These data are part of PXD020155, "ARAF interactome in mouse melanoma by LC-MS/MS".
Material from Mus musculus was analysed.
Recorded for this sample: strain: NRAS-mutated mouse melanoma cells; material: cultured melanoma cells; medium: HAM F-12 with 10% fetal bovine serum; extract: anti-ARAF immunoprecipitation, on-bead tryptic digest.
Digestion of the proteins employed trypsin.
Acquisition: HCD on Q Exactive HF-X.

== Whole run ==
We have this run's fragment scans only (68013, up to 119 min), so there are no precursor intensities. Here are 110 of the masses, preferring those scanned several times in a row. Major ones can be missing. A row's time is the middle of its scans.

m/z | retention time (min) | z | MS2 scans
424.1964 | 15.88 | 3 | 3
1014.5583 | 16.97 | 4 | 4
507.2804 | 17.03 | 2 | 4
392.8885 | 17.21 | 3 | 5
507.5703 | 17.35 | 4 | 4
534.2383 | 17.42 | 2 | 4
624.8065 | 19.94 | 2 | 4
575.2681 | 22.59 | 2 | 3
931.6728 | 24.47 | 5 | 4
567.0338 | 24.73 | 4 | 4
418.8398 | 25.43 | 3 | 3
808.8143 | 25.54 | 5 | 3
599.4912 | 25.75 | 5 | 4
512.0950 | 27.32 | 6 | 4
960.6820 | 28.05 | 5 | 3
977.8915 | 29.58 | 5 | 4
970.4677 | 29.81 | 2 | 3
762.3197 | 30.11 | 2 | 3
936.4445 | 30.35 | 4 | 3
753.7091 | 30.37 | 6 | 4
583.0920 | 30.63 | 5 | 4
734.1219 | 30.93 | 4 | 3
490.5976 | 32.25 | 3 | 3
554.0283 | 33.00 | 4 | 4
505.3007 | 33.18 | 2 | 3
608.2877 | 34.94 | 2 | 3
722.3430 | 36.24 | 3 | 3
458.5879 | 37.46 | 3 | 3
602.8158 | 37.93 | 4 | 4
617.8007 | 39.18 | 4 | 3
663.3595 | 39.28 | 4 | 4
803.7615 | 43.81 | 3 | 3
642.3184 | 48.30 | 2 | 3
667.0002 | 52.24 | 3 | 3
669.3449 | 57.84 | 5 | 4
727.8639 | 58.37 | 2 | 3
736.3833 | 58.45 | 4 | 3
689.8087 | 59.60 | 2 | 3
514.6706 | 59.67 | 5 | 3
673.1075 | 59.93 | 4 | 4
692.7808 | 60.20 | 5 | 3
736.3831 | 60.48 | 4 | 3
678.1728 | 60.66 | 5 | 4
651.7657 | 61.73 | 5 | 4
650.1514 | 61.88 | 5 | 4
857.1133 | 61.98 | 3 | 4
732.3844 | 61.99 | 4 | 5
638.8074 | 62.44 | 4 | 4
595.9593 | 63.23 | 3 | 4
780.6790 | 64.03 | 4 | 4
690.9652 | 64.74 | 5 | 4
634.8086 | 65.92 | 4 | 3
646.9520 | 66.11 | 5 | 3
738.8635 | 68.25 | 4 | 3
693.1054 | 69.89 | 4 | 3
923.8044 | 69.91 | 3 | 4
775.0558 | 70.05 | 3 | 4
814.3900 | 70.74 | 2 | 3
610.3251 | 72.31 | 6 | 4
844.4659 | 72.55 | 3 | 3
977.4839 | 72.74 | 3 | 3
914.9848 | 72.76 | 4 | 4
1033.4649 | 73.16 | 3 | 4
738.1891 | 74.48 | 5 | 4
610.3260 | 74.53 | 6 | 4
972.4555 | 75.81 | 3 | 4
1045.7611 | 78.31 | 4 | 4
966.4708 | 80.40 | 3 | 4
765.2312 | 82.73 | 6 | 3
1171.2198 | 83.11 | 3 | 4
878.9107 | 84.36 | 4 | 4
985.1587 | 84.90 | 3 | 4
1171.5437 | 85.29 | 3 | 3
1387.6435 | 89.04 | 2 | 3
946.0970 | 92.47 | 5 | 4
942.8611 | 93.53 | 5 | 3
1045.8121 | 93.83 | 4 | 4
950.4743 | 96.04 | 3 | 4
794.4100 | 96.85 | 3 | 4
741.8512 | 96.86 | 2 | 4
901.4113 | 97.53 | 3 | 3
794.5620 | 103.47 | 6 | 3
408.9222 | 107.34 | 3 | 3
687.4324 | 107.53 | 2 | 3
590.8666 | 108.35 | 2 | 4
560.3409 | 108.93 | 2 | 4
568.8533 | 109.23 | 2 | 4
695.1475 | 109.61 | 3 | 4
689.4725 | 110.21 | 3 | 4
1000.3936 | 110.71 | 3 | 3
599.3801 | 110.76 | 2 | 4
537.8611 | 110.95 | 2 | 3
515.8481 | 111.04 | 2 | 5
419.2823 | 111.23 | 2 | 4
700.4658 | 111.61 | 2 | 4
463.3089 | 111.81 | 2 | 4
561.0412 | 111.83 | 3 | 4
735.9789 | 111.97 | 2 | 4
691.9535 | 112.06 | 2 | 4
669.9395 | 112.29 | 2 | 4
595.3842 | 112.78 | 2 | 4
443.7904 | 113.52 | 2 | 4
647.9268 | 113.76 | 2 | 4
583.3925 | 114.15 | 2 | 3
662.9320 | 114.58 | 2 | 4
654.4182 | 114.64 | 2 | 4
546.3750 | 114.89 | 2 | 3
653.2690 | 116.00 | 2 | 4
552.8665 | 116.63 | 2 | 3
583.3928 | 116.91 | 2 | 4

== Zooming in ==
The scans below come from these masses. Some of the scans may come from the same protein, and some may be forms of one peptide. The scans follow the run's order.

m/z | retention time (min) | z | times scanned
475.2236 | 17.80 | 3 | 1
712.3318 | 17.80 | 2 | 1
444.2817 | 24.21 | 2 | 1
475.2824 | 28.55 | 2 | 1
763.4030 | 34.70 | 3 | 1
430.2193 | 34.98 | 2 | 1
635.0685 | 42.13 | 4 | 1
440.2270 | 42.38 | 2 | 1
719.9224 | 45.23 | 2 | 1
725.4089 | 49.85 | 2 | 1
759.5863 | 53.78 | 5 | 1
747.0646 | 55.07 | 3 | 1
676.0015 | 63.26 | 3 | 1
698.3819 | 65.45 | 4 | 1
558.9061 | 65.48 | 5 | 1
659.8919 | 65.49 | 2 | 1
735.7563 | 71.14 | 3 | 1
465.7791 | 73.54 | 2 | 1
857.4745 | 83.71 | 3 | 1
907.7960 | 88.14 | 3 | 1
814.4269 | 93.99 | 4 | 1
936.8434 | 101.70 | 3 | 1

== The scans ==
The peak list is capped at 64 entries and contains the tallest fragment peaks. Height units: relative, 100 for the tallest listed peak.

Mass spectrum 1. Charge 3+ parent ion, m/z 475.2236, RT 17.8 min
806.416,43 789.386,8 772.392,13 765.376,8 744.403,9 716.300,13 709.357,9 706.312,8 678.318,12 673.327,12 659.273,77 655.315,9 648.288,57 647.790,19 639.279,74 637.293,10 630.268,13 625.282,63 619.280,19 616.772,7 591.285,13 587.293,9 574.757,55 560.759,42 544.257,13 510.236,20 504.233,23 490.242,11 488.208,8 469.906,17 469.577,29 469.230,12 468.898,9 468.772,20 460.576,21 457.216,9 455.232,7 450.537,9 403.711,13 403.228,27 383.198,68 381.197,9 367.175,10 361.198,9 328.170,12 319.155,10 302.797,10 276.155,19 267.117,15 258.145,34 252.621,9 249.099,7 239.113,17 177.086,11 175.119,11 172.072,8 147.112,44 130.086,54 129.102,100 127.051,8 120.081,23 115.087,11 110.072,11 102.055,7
Fragment annotation: y1-H2O 129.10, b6 659.27, b11++ 639.28, y6++ 383.20, b10++ 574.76, y1-NH3 130.09, y1 147.11, y2-H2O 258.15, immonium F 120.08, b9++ 510.24, y2 276.16, b11-H2O++ 630.27, b7 716.30, b3 328.17, int(GFRE) 490.24, int(GFR) 361.20, b4 457.22, b2 172.07, int(RESD) 488.21, immonium E 102.06
Ranked matches:
1. GNRESDGFREEK | 99%
Source protein: Bcl-2-associated transcription factor 1 (Bclaf1, Q8K019)

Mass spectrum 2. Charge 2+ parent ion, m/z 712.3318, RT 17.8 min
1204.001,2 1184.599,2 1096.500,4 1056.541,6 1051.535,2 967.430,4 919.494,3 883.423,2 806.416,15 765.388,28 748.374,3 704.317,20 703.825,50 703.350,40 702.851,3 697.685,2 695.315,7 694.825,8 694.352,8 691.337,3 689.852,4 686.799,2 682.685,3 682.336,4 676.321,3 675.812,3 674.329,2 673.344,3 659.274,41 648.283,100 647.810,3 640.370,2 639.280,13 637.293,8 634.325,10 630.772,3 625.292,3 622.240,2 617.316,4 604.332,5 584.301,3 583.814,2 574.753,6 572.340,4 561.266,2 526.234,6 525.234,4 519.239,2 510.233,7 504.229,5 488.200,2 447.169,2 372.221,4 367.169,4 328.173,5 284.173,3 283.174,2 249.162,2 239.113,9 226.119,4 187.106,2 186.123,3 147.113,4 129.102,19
The same neutral mass as scan 1, in a different charge state and at about the same time. Recurring here: that scan's b3, b6, b9++, b10++, b11++ and y1.
Fragment annotation: parent-NH3++ 703.83, b6 659.27, y6 765.39, y1-H2O 129.10, b11++ 639.28, b9++ 510.23, b10++ 574.75, b5-H2O 526.23, b3 328.17, y8 967.43, y9 1096.50, y1 147.11, y5-NH3 691.34, y6-NH3 748.37, b11-NH3++ 630.77
Ranked matches:
1. GNRESDGFREEK | 99%
Source protein: Bcl-2-associated transcription factor 1 (Bclaf1, Q8K019)

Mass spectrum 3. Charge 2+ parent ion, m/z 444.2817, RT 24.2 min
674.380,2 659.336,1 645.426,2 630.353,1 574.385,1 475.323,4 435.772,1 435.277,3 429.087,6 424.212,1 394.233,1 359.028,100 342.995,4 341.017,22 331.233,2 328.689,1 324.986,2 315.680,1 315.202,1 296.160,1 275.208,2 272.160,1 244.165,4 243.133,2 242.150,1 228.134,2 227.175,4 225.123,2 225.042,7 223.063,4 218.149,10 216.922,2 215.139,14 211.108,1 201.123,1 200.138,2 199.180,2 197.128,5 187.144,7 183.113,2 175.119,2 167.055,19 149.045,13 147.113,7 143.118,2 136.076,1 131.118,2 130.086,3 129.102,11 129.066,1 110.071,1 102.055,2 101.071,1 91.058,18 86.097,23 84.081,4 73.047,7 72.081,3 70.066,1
Fragment annotation: immonium L/I 86.10, a2 215.14, y1-H2O 129.10, y1 147.11, immonium K-NH3 84.08, y4 475.32, immonium V 72.08, y1-NH3 130.09, parent-H2O++ 435.28, y2 275.21, b2-H2O 225.12, y6 645.43, b2 243.13, a1 102.06, y5 574.39, parent-NH3++ 435.77, b3-H2O 296.16
Ranked matches:
1. EIAVTVKK | 99%
Source protein: T-complex protein 1 subunit eta (Cct7, P80313)

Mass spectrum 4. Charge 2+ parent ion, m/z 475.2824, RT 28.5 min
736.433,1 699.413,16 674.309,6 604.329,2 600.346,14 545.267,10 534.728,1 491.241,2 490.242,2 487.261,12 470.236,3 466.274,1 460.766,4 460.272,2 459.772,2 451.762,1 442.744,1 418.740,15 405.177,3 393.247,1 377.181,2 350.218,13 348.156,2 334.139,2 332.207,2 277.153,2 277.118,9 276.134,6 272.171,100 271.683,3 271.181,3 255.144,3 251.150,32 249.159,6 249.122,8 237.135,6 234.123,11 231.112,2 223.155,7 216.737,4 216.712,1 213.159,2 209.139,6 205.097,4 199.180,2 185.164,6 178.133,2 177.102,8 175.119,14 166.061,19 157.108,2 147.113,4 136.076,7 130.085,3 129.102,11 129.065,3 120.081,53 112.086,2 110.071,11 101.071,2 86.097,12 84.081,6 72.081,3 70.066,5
Fragment annotation: b2 251.15, y6 699.41, y7++ 418.74, y5 600.35, y1 175.12, b3 350.22, immonium L/I 86.10, y4 487.26, immonium H 110.07, a2 223.16, immonium P 70.07, immonium V 72.08, y4-NH3 470.24, immonium R-NH3 112.09, b3-H2O 332.21, y1-H2O 157.11, parent-H2O++ 466.27
Ranked matches:
1. IHVLPTNR | 99%
Source protein: KAT8 regulatory NSL complex subunit 2 (Kansl2, Q8BQR4)

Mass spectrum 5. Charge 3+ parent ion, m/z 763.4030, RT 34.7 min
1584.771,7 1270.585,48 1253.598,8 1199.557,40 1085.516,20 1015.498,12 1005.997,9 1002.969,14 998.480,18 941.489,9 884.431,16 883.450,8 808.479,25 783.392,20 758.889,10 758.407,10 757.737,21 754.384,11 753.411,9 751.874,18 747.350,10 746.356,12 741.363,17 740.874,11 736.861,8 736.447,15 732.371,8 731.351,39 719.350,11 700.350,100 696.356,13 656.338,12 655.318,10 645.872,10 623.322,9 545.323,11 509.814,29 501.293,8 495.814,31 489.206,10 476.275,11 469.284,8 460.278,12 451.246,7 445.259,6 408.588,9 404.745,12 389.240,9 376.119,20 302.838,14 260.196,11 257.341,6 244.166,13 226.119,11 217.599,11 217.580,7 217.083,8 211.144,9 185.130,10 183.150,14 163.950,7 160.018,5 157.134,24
Fragment annotation: y12 1270.59, y11 1199.56, b9++ 509.81, b7 808.48, a2 157.13, parent-NH3+++ 757.74, y10 1085.52, y7 783.39, y9 998.48, y8 884.43, int(PL-CO) 183.15, y6 696.36, b7++ 404.75, y4 476.28, y2 260.20, b10++ 545.32, y14++ 740.87, b12++ 645.87, b2 185.13, b18-H2O++ 941.49, int(PL) 211.14, b19-H2O++ 1006.00, y3 389.24, b14++ 753.41, int(SE) 217.08, b9-NH3++ 501.29, b4 469.28
Ranked matches:
1. AIQRKPNPLANSNTSGYSELK | 99%
Source protein: E3 ubiquitin-protein ligase TRIP12 (Trip12, G5E870)

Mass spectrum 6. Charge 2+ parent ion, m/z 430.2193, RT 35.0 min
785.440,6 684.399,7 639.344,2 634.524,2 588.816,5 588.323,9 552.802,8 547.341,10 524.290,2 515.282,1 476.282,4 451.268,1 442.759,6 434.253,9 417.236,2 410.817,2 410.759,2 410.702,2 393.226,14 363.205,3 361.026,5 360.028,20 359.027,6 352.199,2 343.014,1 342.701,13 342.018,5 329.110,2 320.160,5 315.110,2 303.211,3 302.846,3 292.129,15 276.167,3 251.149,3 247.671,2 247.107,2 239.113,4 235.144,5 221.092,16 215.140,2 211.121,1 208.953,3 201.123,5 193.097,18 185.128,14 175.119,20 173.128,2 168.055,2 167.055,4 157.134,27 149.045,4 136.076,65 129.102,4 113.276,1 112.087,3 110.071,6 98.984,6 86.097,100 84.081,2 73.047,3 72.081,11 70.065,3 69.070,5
Fragment annotation: immonium L/I 86.10, immonium Y 136.08, y1 175.12, a2 193.10, b2 221.09, int(SI) 201.12, y4 476.28, immonium R-NH3 112.09, y2 276.17, int(IT) 215.14, y5 639.34, int(SI-CO) 173.13
Ranked matches:
1. YGYSITR | 80%
Source protein: Isoform 2 of Uncharacterized protein KIAA1958 homolog (Q8C4P0-2), if the peptide is right

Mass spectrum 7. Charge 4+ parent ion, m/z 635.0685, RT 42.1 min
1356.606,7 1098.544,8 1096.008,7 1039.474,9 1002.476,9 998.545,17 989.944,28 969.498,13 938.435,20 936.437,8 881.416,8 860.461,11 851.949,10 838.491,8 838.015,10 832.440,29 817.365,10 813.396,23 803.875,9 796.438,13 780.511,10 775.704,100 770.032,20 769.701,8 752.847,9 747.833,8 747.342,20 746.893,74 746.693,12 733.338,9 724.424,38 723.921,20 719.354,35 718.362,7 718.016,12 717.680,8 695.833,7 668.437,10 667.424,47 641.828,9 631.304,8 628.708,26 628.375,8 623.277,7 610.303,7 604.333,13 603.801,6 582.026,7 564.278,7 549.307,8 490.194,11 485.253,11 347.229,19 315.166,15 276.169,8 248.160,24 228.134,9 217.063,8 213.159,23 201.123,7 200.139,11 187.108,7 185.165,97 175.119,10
Fragment annotation: y20+++ 775.70, a2 185.17, y7 719.35, y8 832.44, y2 248.16, y21+++ 813.40, b2 213.16, y16++ 938.44, y3 347.23, y6 604.33, y9 969.50, y18+++ iso1 718.02, y19+++ 746.69, y9++ 485.25, y14++ 817.37, y13++ 752.85, y17++ 1002.48, y10 1098.54, y18+++ 717.68, y11++ 631.30, int(FK) 276.17, y15++ 881.42, int(IS) 201.12, y20++++ 582.03, y21++++ 610.30, b19++ 1096.01
Ranked matches:
1. VISSFKNKEDQYEHLDAADVTK | 99%
Source protein: Heat shock 70 kDa protein 4 (Hspa4, Q61316)

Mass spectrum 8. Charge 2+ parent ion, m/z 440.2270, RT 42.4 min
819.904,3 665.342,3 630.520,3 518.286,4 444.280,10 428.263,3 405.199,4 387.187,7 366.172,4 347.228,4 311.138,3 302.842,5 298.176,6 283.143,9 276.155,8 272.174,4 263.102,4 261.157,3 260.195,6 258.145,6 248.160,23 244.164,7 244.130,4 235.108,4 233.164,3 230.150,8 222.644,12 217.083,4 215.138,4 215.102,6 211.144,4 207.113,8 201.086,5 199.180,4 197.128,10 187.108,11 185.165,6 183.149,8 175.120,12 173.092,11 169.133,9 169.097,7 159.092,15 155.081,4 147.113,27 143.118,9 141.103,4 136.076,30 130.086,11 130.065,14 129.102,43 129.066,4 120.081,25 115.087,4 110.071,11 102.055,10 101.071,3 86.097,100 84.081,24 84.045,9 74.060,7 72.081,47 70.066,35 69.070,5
Fragment annotation: immonium L/I 86.10, immonium V 72.08, y1-H2O 129.10, y1 147.11, immonium F 120.08, immonium K-NH3 84.08, a2 187.11, y1-NH3 130.09, immonium E 102.06, immonium E-H2O 84.05, y2 276.16, y3-H2O 387.19, b2 215.10, y2-H2O 258.15, y3 405.20, y4 518.29, y5 665.34
Ranked matches:
1. VDFIEEK | 85%
Source protein: Large ribosomal subunit protein mL39 (Mrpl39, Q9JKF7)

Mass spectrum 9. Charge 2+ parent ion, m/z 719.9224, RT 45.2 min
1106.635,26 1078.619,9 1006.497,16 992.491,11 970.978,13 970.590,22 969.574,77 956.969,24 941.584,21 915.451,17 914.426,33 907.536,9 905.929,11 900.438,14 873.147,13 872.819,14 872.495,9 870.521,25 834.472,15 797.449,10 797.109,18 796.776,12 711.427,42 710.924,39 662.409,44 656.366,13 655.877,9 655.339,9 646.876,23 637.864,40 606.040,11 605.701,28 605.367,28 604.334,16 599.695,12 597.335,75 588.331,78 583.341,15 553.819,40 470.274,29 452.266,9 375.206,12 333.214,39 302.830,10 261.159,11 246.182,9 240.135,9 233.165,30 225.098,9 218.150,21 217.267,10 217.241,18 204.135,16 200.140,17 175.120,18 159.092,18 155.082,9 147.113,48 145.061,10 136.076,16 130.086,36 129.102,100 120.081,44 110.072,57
Fragment annotation: y1-H2O 129.10, b11-H2O++ 588.33, b9 969.57, b11++ 597.34, immonium H 110.07, y1 147.11, y12++ 662.41, parent-H2O++ iso1 711.43, b10++ 553.82, b12-H2O++ 637.86, parent-H2O++ 710.92, y3 333.21, y1-NH3 130.09, y4 470.27, b10 1106.64, b12++ 646.88, a9 941.58, b6 656.37, y2 246.18, y4-H2O 452.27, int(HS) 225.10
Ranked matches:
1. DRLLASTLVHSVK | 90%
2. DLRLASTLVHSVK | 5%
The order of two neighbouring residues is in doubt.
Source protein: Bcl-2-associated transcription factor 1 (Bclaf1, Q8K019)

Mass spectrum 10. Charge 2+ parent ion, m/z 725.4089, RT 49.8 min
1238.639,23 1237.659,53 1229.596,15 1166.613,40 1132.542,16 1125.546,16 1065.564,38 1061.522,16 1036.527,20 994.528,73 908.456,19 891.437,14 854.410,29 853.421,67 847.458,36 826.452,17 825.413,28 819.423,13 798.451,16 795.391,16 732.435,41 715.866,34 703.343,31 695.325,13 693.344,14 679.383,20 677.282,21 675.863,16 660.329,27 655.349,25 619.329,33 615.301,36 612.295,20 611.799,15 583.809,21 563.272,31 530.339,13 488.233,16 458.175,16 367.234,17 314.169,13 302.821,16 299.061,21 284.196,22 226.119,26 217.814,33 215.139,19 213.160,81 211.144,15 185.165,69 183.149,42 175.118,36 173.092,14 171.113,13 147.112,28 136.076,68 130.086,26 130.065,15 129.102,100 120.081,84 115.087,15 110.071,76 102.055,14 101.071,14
Fragment annotation: y1-H2O 129.10, immonium F 120.08, b2 213.16, y9 994.53, a2 185.17, y12 1237.66, y7 732.44, y11 1166.61, y10 1065.56, y8 847.46, y12++ 619.33, y1 147.11, y1-NH3 130.09, b3 284.20, y11++ 583.81, b4-H2O 367.23, y5 530.34, b8 819.42
Ranked matches:
1. VLATAFDTTLGGRK | 99%
Source protein: Heat shock 70 kDa protein 4 (Hspa4, Q61316)

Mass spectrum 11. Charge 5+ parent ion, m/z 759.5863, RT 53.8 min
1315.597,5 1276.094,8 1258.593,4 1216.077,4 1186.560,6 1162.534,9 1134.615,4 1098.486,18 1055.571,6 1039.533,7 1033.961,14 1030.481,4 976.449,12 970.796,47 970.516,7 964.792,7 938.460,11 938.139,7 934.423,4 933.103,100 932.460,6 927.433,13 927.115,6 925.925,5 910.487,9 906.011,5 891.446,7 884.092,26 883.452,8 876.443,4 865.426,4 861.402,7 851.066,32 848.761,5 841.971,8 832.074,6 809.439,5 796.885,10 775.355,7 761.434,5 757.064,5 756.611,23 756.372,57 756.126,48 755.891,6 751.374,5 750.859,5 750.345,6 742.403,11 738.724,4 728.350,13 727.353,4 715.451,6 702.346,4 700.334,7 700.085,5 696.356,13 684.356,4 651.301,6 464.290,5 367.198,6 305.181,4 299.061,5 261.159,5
Fragment annotation: y14++ 841.97, b9 883.45, b11 1039.53, y26+++ 938.14, y16++ 970.52, y18++ 1055.57, y8++ 464.29, y15++ 906.01, b9-H2O 865.43, b7 684.36, y23+++ 876.44, y20++ 1134.62
Ranked matches:
1. TVGPTEVAQVGGADEDGTGLEQYPTEHKPSVIVTRR | 90%
Source protein: Mitotic deacetylase associated SANT domain protein (Mideas, E9Q2I4)
Another precursor seems to contribute: TTEM[Oxidation]ETIYDLGTK, charge 2, m/z 759.35; its peaks: y3 305.18, y6 696.36, y7 809.44, y8 910.49, y10 1186.56

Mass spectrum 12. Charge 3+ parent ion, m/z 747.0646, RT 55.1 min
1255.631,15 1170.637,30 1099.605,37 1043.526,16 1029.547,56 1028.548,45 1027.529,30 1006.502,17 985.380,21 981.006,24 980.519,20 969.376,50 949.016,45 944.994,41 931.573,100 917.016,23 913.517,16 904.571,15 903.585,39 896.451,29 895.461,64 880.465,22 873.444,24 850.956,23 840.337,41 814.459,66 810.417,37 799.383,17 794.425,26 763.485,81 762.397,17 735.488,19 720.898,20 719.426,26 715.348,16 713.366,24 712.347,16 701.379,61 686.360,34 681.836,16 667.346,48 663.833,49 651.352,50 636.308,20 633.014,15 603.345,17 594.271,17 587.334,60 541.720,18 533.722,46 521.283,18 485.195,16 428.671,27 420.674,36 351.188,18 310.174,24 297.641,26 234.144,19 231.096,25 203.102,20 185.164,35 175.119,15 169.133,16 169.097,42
Fragment annotation: y7 814.46, y6 701.38, y5 587.33, y9 iso1 1029.55, b13++ 663.83, y9 1028.55, y10 1099.61, y11 1170.64, b8 873.44, b14++ 713.37, y6++ 351.19, y8 913.52, y1 175.12
Ranked matches:
1. KEAGTKEEPVAADVINPMALR | 90%
Source protein: U4/U6.U5 tri-snRNP-associated protein 1 (Sart1, Q9Z315)
Another precursor seems to contribute: RGHNEMDEPM[Oxidation]FTQPLMYK, charge 3, m/z 747.34; its peaks: y2 310.17, b5 594.27, y5 651.35, b7 840.34, y7 880.47, y8 1027.53

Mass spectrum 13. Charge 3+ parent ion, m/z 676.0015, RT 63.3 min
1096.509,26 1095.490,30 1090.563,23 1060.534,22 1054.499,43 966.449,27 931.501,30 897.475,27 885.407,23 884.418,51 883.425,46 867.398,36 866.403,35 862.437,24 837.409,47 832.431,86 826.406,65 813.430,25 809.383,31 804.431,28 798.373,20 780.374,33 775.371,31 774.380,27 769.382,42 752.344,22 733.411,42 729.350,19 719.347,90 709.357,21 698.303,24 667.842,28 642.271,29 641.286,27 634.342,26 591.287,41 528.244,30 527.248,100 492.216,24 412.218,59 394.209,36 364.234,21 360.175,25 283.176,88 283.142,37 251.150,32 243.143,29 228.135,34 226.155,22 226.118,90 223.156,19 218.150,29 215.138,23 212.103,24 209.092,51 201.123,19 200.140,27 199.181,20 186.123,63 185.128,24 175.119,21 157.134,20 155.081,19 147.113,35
Fragment annotation: b6 719.35, b7 832.43, y8 837.41, b5 591.29, y1 147.11, y7 780.37, y10 1095.49, b8 931.50, y2 218.15, a7 804.43, y9 966.45, y2-H2O 200.14, b6++ 360.18, b4 492.22, b9 1060.53, y6 709.36, y2-NH3 201.12
Ranked matches:
1. RDYGVQLVEEGADTFQAK | 99%
Source protein: Large ribosomal subunit protein uL15m (Mrpl15, Q9CPR5)

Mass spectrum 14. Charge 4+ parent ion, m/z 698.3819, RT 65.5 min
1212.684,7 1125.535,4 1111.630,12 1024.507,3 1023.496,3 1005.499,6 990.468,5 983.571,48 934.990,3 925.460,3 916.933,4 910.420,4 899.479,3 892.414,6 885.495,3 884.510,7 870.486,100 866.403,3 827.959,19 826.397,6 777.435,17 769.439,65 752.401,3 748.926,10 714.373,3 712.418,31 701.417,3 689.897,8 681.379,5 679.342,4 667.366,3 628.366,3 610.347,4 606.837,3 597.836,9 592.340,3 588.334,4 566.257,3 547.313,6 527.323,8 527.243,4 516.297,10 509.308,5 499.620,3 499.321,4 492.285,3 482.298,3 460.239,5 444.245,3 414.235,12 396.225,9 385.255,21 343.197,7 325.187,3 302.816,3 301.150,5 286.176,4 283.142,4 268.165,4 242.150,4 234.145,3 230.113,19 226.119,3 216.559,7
Fragment annotation: y15++ 827.96, y14++ 777.44, y13++ 748.93, b9-H2O 892.41, b10-H2O 1005.50, b9 910.42, b6 679.34, b5 566.26, y13+++ 499.62
Ranked matches:
1. VEHEALGSSLLTGPEGLLAKERENLK | 90%
Source protein: KAT8 regulatory NSL complex subunit 2 (Kansl2, Q8BQR4)

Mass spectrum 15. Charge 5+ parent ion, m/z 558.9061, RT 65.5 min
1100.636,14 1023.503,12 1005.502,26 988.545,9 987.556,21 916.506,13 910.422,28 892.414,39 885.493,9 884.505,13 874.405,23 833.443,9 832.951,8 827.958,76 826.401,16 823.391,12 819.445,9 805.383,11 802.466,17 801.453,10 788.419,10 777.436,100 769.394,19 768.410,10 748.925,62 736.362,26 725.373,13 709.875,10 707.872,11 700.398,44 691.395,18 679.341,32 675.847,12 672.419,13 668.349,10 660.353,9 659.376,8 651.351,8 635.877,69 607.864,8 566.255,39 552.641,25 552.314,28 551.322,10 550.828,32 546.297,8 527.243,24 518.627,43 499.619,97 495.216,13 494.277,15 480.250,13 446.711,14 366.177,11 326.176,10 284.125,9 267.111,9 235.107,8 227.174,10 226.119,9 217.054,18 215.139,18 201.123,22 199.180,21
The same neutral mass as scan 14, at another charge and at about the same time. Recurring here: scan 14's b5, b6, b9, y13++, y13+++, y14++ and y15++.
Fragment annotation: y14++ 777.44, y13+++ 499.62, y15++ 827.96, y11++ 635.88, y13++ 748.93, y12++ 700.40, y14+++ 518.63, b5 566.26, b9-H2O 892.41, y9++ 550.83, b6 679.34, y15+++ 552.31, b9 910.42, b10-H2O 1005.50, b7 736.36, a2 201.12, y8 987.56, int(LL-CO) 199.18, y12-H2O++ 691.40, int(LT) 215.14, y8++ 494.28, y9 1100.64, b9-H2O++ 446.71, y16++ 884.51, b4 495.22, y7 916.51, b8 823.39, b10 1023.50, b8-H2O 805.38, b3 366.18, int(LL) 227.17, y6 788.42, int(EH) 267.11, y15-NH3++ 819.45, int(GPE) 284.13, y5 659.38
Ranked matches:
1. VEHEALGSSLLTGPEGLLAKERENLK | 99%
Source protein: KAT8 regulatory NSL complex subunit 2 (Kansl2, Q8BQR4)

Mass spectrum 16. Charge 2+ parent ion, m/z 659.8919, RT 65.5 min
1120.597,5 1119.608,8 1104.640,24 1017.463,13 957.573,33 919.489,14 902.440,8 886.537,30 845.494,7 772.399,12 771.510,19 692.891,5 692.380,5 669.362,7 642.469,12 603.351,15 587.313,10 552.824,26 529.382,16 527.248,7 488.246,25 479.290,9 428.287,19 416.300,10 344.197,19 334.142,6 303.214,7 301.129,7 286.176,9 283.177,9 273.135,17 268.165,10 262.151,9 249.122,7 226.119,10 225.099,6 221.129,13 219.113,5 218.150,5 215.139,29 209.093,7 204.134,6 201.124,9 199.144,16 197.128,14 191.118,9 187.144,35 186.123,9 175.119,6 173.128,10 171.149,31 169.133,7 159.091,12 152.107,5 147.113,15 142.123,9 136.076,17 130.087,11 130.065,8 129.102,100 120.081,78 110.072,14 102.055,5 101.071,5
Fragment annotation: y1-H2O 129.10, immonium F 120.08, a2 187.14, y8 957.57, y7 886.54, b2 215.14, y9++ 552.82, y9 1104.64, y6 771.51, b3-H2O 344.20, y4 529.38, y10++ 603.35, y1 147.11, b2-H2O 197.13, int(TF-CO) 221.13, y5 642.47, y1-NH3 130.09, y3 416.30, int(FA-CO) 191.12, y8++ 479.29, int(TF) 249.12, y2 303.21, int(FAD) 334.14, int(FA) 219.11, immonium E 102.06
Ranked matches:
1. LTFADELILRK | 99%
Source protein: Isoform 2 of Uncharacterized protein KIAA1958 homolog (Q8C4P0-2)

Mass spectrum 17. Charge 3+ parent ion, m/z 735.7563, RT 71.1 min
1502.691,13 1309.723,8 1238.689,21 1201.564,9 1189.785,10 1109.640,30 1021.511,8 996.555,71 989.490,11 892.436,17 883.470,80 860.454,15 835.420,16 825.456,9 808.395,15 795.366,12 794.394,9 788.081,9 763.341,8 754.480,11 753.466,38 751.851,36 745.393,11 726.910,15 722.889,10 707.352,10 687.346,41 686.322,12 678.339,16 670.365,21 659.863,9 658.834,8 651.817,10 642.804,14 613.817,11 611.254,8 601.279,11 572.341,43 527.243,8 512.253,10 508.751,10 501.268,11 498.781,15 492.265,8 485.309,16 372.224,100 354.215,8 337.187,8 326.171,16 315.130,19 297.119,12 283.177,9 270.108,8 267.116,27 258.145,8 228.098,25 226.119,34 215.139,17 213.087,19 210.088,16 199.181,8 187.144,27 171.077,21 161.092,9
Fragment annotation: y7 753.47, b12++ 670.37, b13++ 726.91, b11++ 613.82, y11 1189.79, b9++ 508.75, y3-NH3 354.22
Ranked matches:
1. RAREESGMVPLIIPVSVPVR | 60%
Source protein: Mitotic deacetylase associated SANT domain protein (Mideas, E9Q2I4), if the peptide is right

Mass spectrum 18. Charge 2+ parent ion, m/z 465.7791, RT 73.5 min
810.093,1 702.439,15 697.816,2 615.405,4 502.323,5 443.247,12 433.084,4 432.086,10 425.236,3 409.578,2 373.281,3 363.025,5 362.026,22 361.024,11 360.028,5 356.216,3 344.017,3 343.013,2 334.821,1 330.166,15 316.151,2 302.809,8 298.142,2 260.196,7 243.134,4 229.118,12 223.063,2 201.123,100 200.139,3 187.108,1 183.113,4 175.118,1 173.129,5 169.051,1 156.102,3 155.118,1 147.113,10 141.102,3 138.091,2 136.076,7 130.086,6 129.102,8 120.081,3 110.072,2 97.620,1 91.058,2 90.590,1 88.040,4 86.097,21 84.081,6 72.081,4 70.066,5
Fragment annotation: a2 201.12, immonium L/I 86.10, y6 702.44, int(SLE) 330.17, int(LSLE) 443.25, b2 229.12, y1 147.11, y1-H2O 129.10, y2 260.20, immonium K-NH3 84.08, y1-NH3 130.09, y4 502.32, a1 88.04, int(LE) 243.13, y5 615.41, int(LEL) 356.22, y3 373.28, b3 316.15, b3-H2O 298.14
Ranked matches:
1. DLSLELIK | 99%
Source protein: AT-rich interactive domain-containing protein 4A (Arid4a, F8VPQ2)

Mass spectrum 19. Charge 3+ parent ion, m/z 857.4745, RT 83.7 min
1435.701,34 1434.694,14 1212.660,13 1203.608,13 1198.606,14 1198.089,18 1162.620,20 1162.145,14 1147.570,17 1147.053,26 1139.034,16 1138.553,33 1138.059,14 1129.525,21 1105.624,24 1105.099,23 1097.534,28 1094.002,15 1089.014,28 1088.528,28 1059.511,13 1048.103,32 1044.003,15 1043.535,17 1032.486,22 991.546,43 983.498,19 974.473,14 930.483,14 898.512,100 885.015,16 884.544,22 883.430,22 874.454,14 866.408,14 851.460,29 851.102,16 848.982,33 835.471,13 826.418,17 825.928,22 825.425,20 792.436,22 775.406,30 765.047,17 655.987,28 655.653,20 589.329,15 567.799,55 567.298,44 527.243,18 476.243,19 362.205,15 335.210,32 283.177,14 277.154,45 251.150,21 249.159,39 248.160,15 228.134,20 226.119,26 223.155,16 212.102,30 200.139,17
Fragment annotation: b16++ 898.51, b17++ 991.55, b15++ 848.98, b18++ 1048.10, y6 775.41, parent-H2O+++ 851.46, b19++ 1105.10, b14++ 792.44, y4 476.24, y2 248.16, y5 589.33, y3 362.21, b20++ 1162.15, b21++ 1212.66
Ranked matches:
1. RGLLSRYNPEGLLNLVWLNNTK | 90%
Source protein: Isoform 2 of Uncharacterized protein KIAA1958 homolog (Q8C4P0-2)

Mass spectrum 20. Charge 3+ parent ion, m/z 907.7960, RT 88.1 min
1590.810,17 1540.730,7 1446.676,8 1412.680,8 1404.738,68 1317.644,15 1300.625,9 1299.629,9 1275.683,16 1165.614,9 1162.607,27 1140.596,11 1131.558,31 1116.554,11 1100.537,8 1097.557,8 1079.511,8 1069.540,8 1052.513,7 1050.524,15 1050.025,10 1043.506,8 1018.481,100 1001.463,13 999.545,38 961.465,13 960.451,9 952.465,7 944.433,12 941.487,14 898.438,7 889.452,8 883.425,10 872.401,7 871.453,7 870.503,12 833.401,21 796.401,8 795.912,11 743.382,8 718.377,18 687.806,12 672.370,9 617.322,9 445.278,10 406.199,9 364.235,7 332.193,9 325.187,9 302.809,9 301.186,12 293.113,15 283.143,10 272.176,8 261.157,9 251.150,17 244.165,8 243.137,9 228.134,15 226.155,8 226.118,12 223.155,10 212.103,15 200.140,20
Fragment annotation: y10 1018.48, b12 1404.74, b9 999.55, y11 1131.56, b10 1162.61, y8 833.40, y2-H2O 200.14, y7 718.38, b13 1590.81, b11 1275.68, int(LN) 228.13, y12 1317.64, int(EY) 293.11, y9 961.47, y10-NH3 1001.46, b8 870.50, y9-NH3 944.43, b13++ 795.91, y4 445.28, int(LEY) 406.20, y6 617.32, y3 332.19, y12-NH3 1300.63, y12-H2O 1299.63, y13 1446.68
Ranked matches:
1. LRVTETGLEYLEWIGQDTGDLNAK | 99%
Source protein: Isoform 2 of Uncharacterized protein KIAA1958 homolog (Q8C4P0-2)

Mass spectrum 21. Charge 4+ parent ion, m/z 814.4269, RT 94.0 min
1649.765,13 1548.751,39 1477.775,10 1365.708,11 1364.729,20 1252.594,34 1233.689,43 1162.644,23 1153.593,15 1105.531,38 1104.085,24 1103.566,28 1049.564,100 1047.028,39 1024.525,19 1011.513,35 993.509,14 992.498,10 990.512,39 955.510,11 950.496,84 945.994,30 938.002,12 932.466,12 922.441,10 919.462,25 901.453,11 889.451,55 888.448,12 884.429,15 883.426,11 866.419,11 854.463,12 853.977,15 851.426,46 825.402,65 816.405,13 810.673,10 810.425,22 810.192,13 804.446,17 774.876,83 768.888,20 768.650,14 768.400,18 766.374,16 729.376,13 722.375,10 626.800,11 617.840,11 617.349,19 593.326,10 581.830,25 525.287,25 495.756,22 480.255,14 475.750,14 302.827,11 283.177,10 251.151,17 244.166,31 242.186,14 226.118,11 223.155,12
Fragment annotation: b10 1049.56, b9 950.50, y14++ 774.88, y15++ 825.40, y16++ 889.45, b8 851.43, b12 1233.69, y14 1548.75, y9 990.51, y19++ 1047.03, y10 1105.53, y18++ 1011.51, y11 1252.59, y17++ 945.99, y20++ 1103.57, y8 919.46, b11++ 581.83, b10++ 525.29, b11 1162.64, y9++ 495.76, b13 1364.73, b12++ 617.35, y28++++ 768.40, y7 804.45, int(HL) 251.15, y14-NH3++ 766.37, b16++ 853.98, b5 480.26, b9++ 475.75, y28++++ iso1 768.65, int(LK) 242.19, y15-H2O++ 816.41, int(HL-CO) 223.16, y8-H2O 901.45, y11++ 626.80, b7 722.38
Ranked matches:
1. ALTGHLEEVVLAMLKTPAQFDADELRGAMK | 99%
Source protein: Annexin A1 (Anxa1, P10107)

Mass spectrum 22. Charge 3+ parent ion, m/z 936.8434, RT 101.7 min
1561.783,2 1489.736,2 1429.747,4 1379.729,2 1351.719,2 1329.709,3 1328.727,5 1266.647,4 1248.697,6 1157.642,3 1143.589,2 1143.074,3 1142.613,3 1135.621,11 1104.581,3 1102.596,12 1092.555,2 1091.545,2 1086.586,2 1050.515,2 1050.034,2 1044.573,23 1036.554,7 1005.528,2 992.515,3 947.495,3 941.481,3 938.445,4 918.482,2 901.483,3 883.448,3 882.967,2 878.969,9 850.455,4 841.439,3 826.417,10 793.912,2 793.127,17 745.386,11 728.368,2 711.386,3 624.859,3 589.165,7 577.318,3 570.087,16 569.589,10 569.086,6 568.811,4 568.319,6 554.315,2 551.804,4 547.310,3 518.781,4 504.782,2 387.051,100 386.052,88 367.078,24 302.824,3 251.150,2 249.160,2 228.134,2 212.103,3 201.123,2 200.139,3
Fragment annotation: y9 1044.57, b10 1135.62, b7 826.42, b9 1036.55, b11 1248.70, b10++ 568.32, y12 1328.73, b9++ 518.78, y13 1429.75, b11++ 624.86, b6 711.39, y20-H2O++ 1104.58, y5 547.31, y10 1157.64, b12 1379.73, b16++ 882.97
Ranked matches:
1. ANRQLQDPLVIMTGNIPTWLTELGK | 90%
Source protein: E3 ubiquitin-protein ligase TRIP12 (Trip12, G5E870)

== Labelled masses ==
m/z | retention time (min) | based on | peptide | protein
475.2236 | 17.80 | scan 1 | GNRESDGFREEK | Bclaf1
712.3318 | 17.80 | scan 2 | GNRESDGFREEK | Bclaf1
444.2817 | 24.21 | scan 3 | EIAVTVKK | Cct7
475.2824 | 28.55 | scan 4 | IHVLPTNR | Kansl2
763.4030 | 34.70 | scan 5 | AIQRKPNPLANSNTSGYSELK | Trip12
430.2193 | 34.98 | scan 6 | YGYSITR (uncertain) | Isoform 2 of Uncharacterized protein KIAA1958 homolog (Q8C4P0-2), if the peptide is right
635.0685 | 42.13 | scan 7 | VISSFKNKEDQYEHLDAADVTK | Hspa4
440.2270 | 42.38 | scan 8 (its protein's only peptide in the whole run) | VDFIEEK | Mrpl39 (rests on one peptide)
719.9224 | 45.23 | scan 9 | DRLLASTLVHSVK | Bclaf1
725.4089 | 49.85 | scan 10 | VLATAFDTTLGGRK | Hspa4
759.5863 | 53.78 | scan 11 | TVGPTEVAQVGGADEDGTGLEQYPTEHKPSVIVTRR | Mideas
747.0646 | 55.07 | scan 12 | KEAGTKEEPVAADVINPMALR | Sart1
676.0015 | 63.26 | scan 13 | RDYGVQLVEEGADTFQAK | Mrpl15
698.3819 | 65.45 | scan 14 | VEHEALGSSLLTGPEGLLAKERENLK | Kansl2
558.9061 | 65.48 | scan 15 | VEHEALGSSLLTGPEGLLAKERENLK | Kansl2
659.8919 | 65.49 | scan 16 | LTFADELILRK | Isoform 2 of Uncharacterized protein KIAA1958 homolog (Q8C4P0-2)
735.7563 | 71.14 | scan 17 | RAREESGMVPLIIPVSVPVR (uncertain) | Mideas, if the peptide is right
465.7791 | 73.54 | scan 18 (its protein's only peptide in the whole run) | DLSLELIK | Arid4a (rests on one peptide)
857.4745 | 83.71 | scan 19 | RGLLSRYNPEGLLNLVWLNNTK | Isoform 2 of Uncharacterized protein KIAA1958 homolog (Q8C4P0-2)
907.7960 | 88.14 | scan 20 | LRVTETGLEYLEWIGQDTGDLNAK | Isoform 2 of Uncharacterized protein KIAA1958 homolog (Q8C4P0-2)
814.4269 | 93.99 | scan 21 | ALTGHLEEVVLAMLKTPAQFDADELRGAMK | Anxa1
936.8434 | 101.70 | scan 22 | ANRQLQDPLVIMTGNIPTWLTELGK | Trip12

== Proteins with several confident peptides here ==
- Scans 1, 2 and 9: 2 peptides of Bcl-2-associated transcription factor 1 (Bclaf1, Q8K019). These scans cover residues 444-455 and 566-578 of its 919 residues.
- Scans 4, 14 and 15: 2 peptides of KAT8 regulatory NSL complex subunit 2 (Kansl2, Q8BQR4). These scans cover residues 6-13 and 231-256 of its 486 residues.
- Scans 5 and 22: 2 peptides of E3 ubiquitin-protein ligase TRIP12 (Trip12, G5E870). These scans cover residues 828-848 and 1545-1569 of its 2025 residues.
- Scans 7 and 10: 2 peptides of Heat shock 70 kDa protein 4 (Hspa4, Q61316). These scans cover residues 222-235 and 713-734 of its 841 residues.
- Scans 16, 19 and 20: 3 peptides of Isoform 2 of Uncharacterized protein KIAA1958 homolog (Q8C4P0-2). These scans cover residues 520-552 and 572-595 of its 737 residues. Scan 6 may belong here too.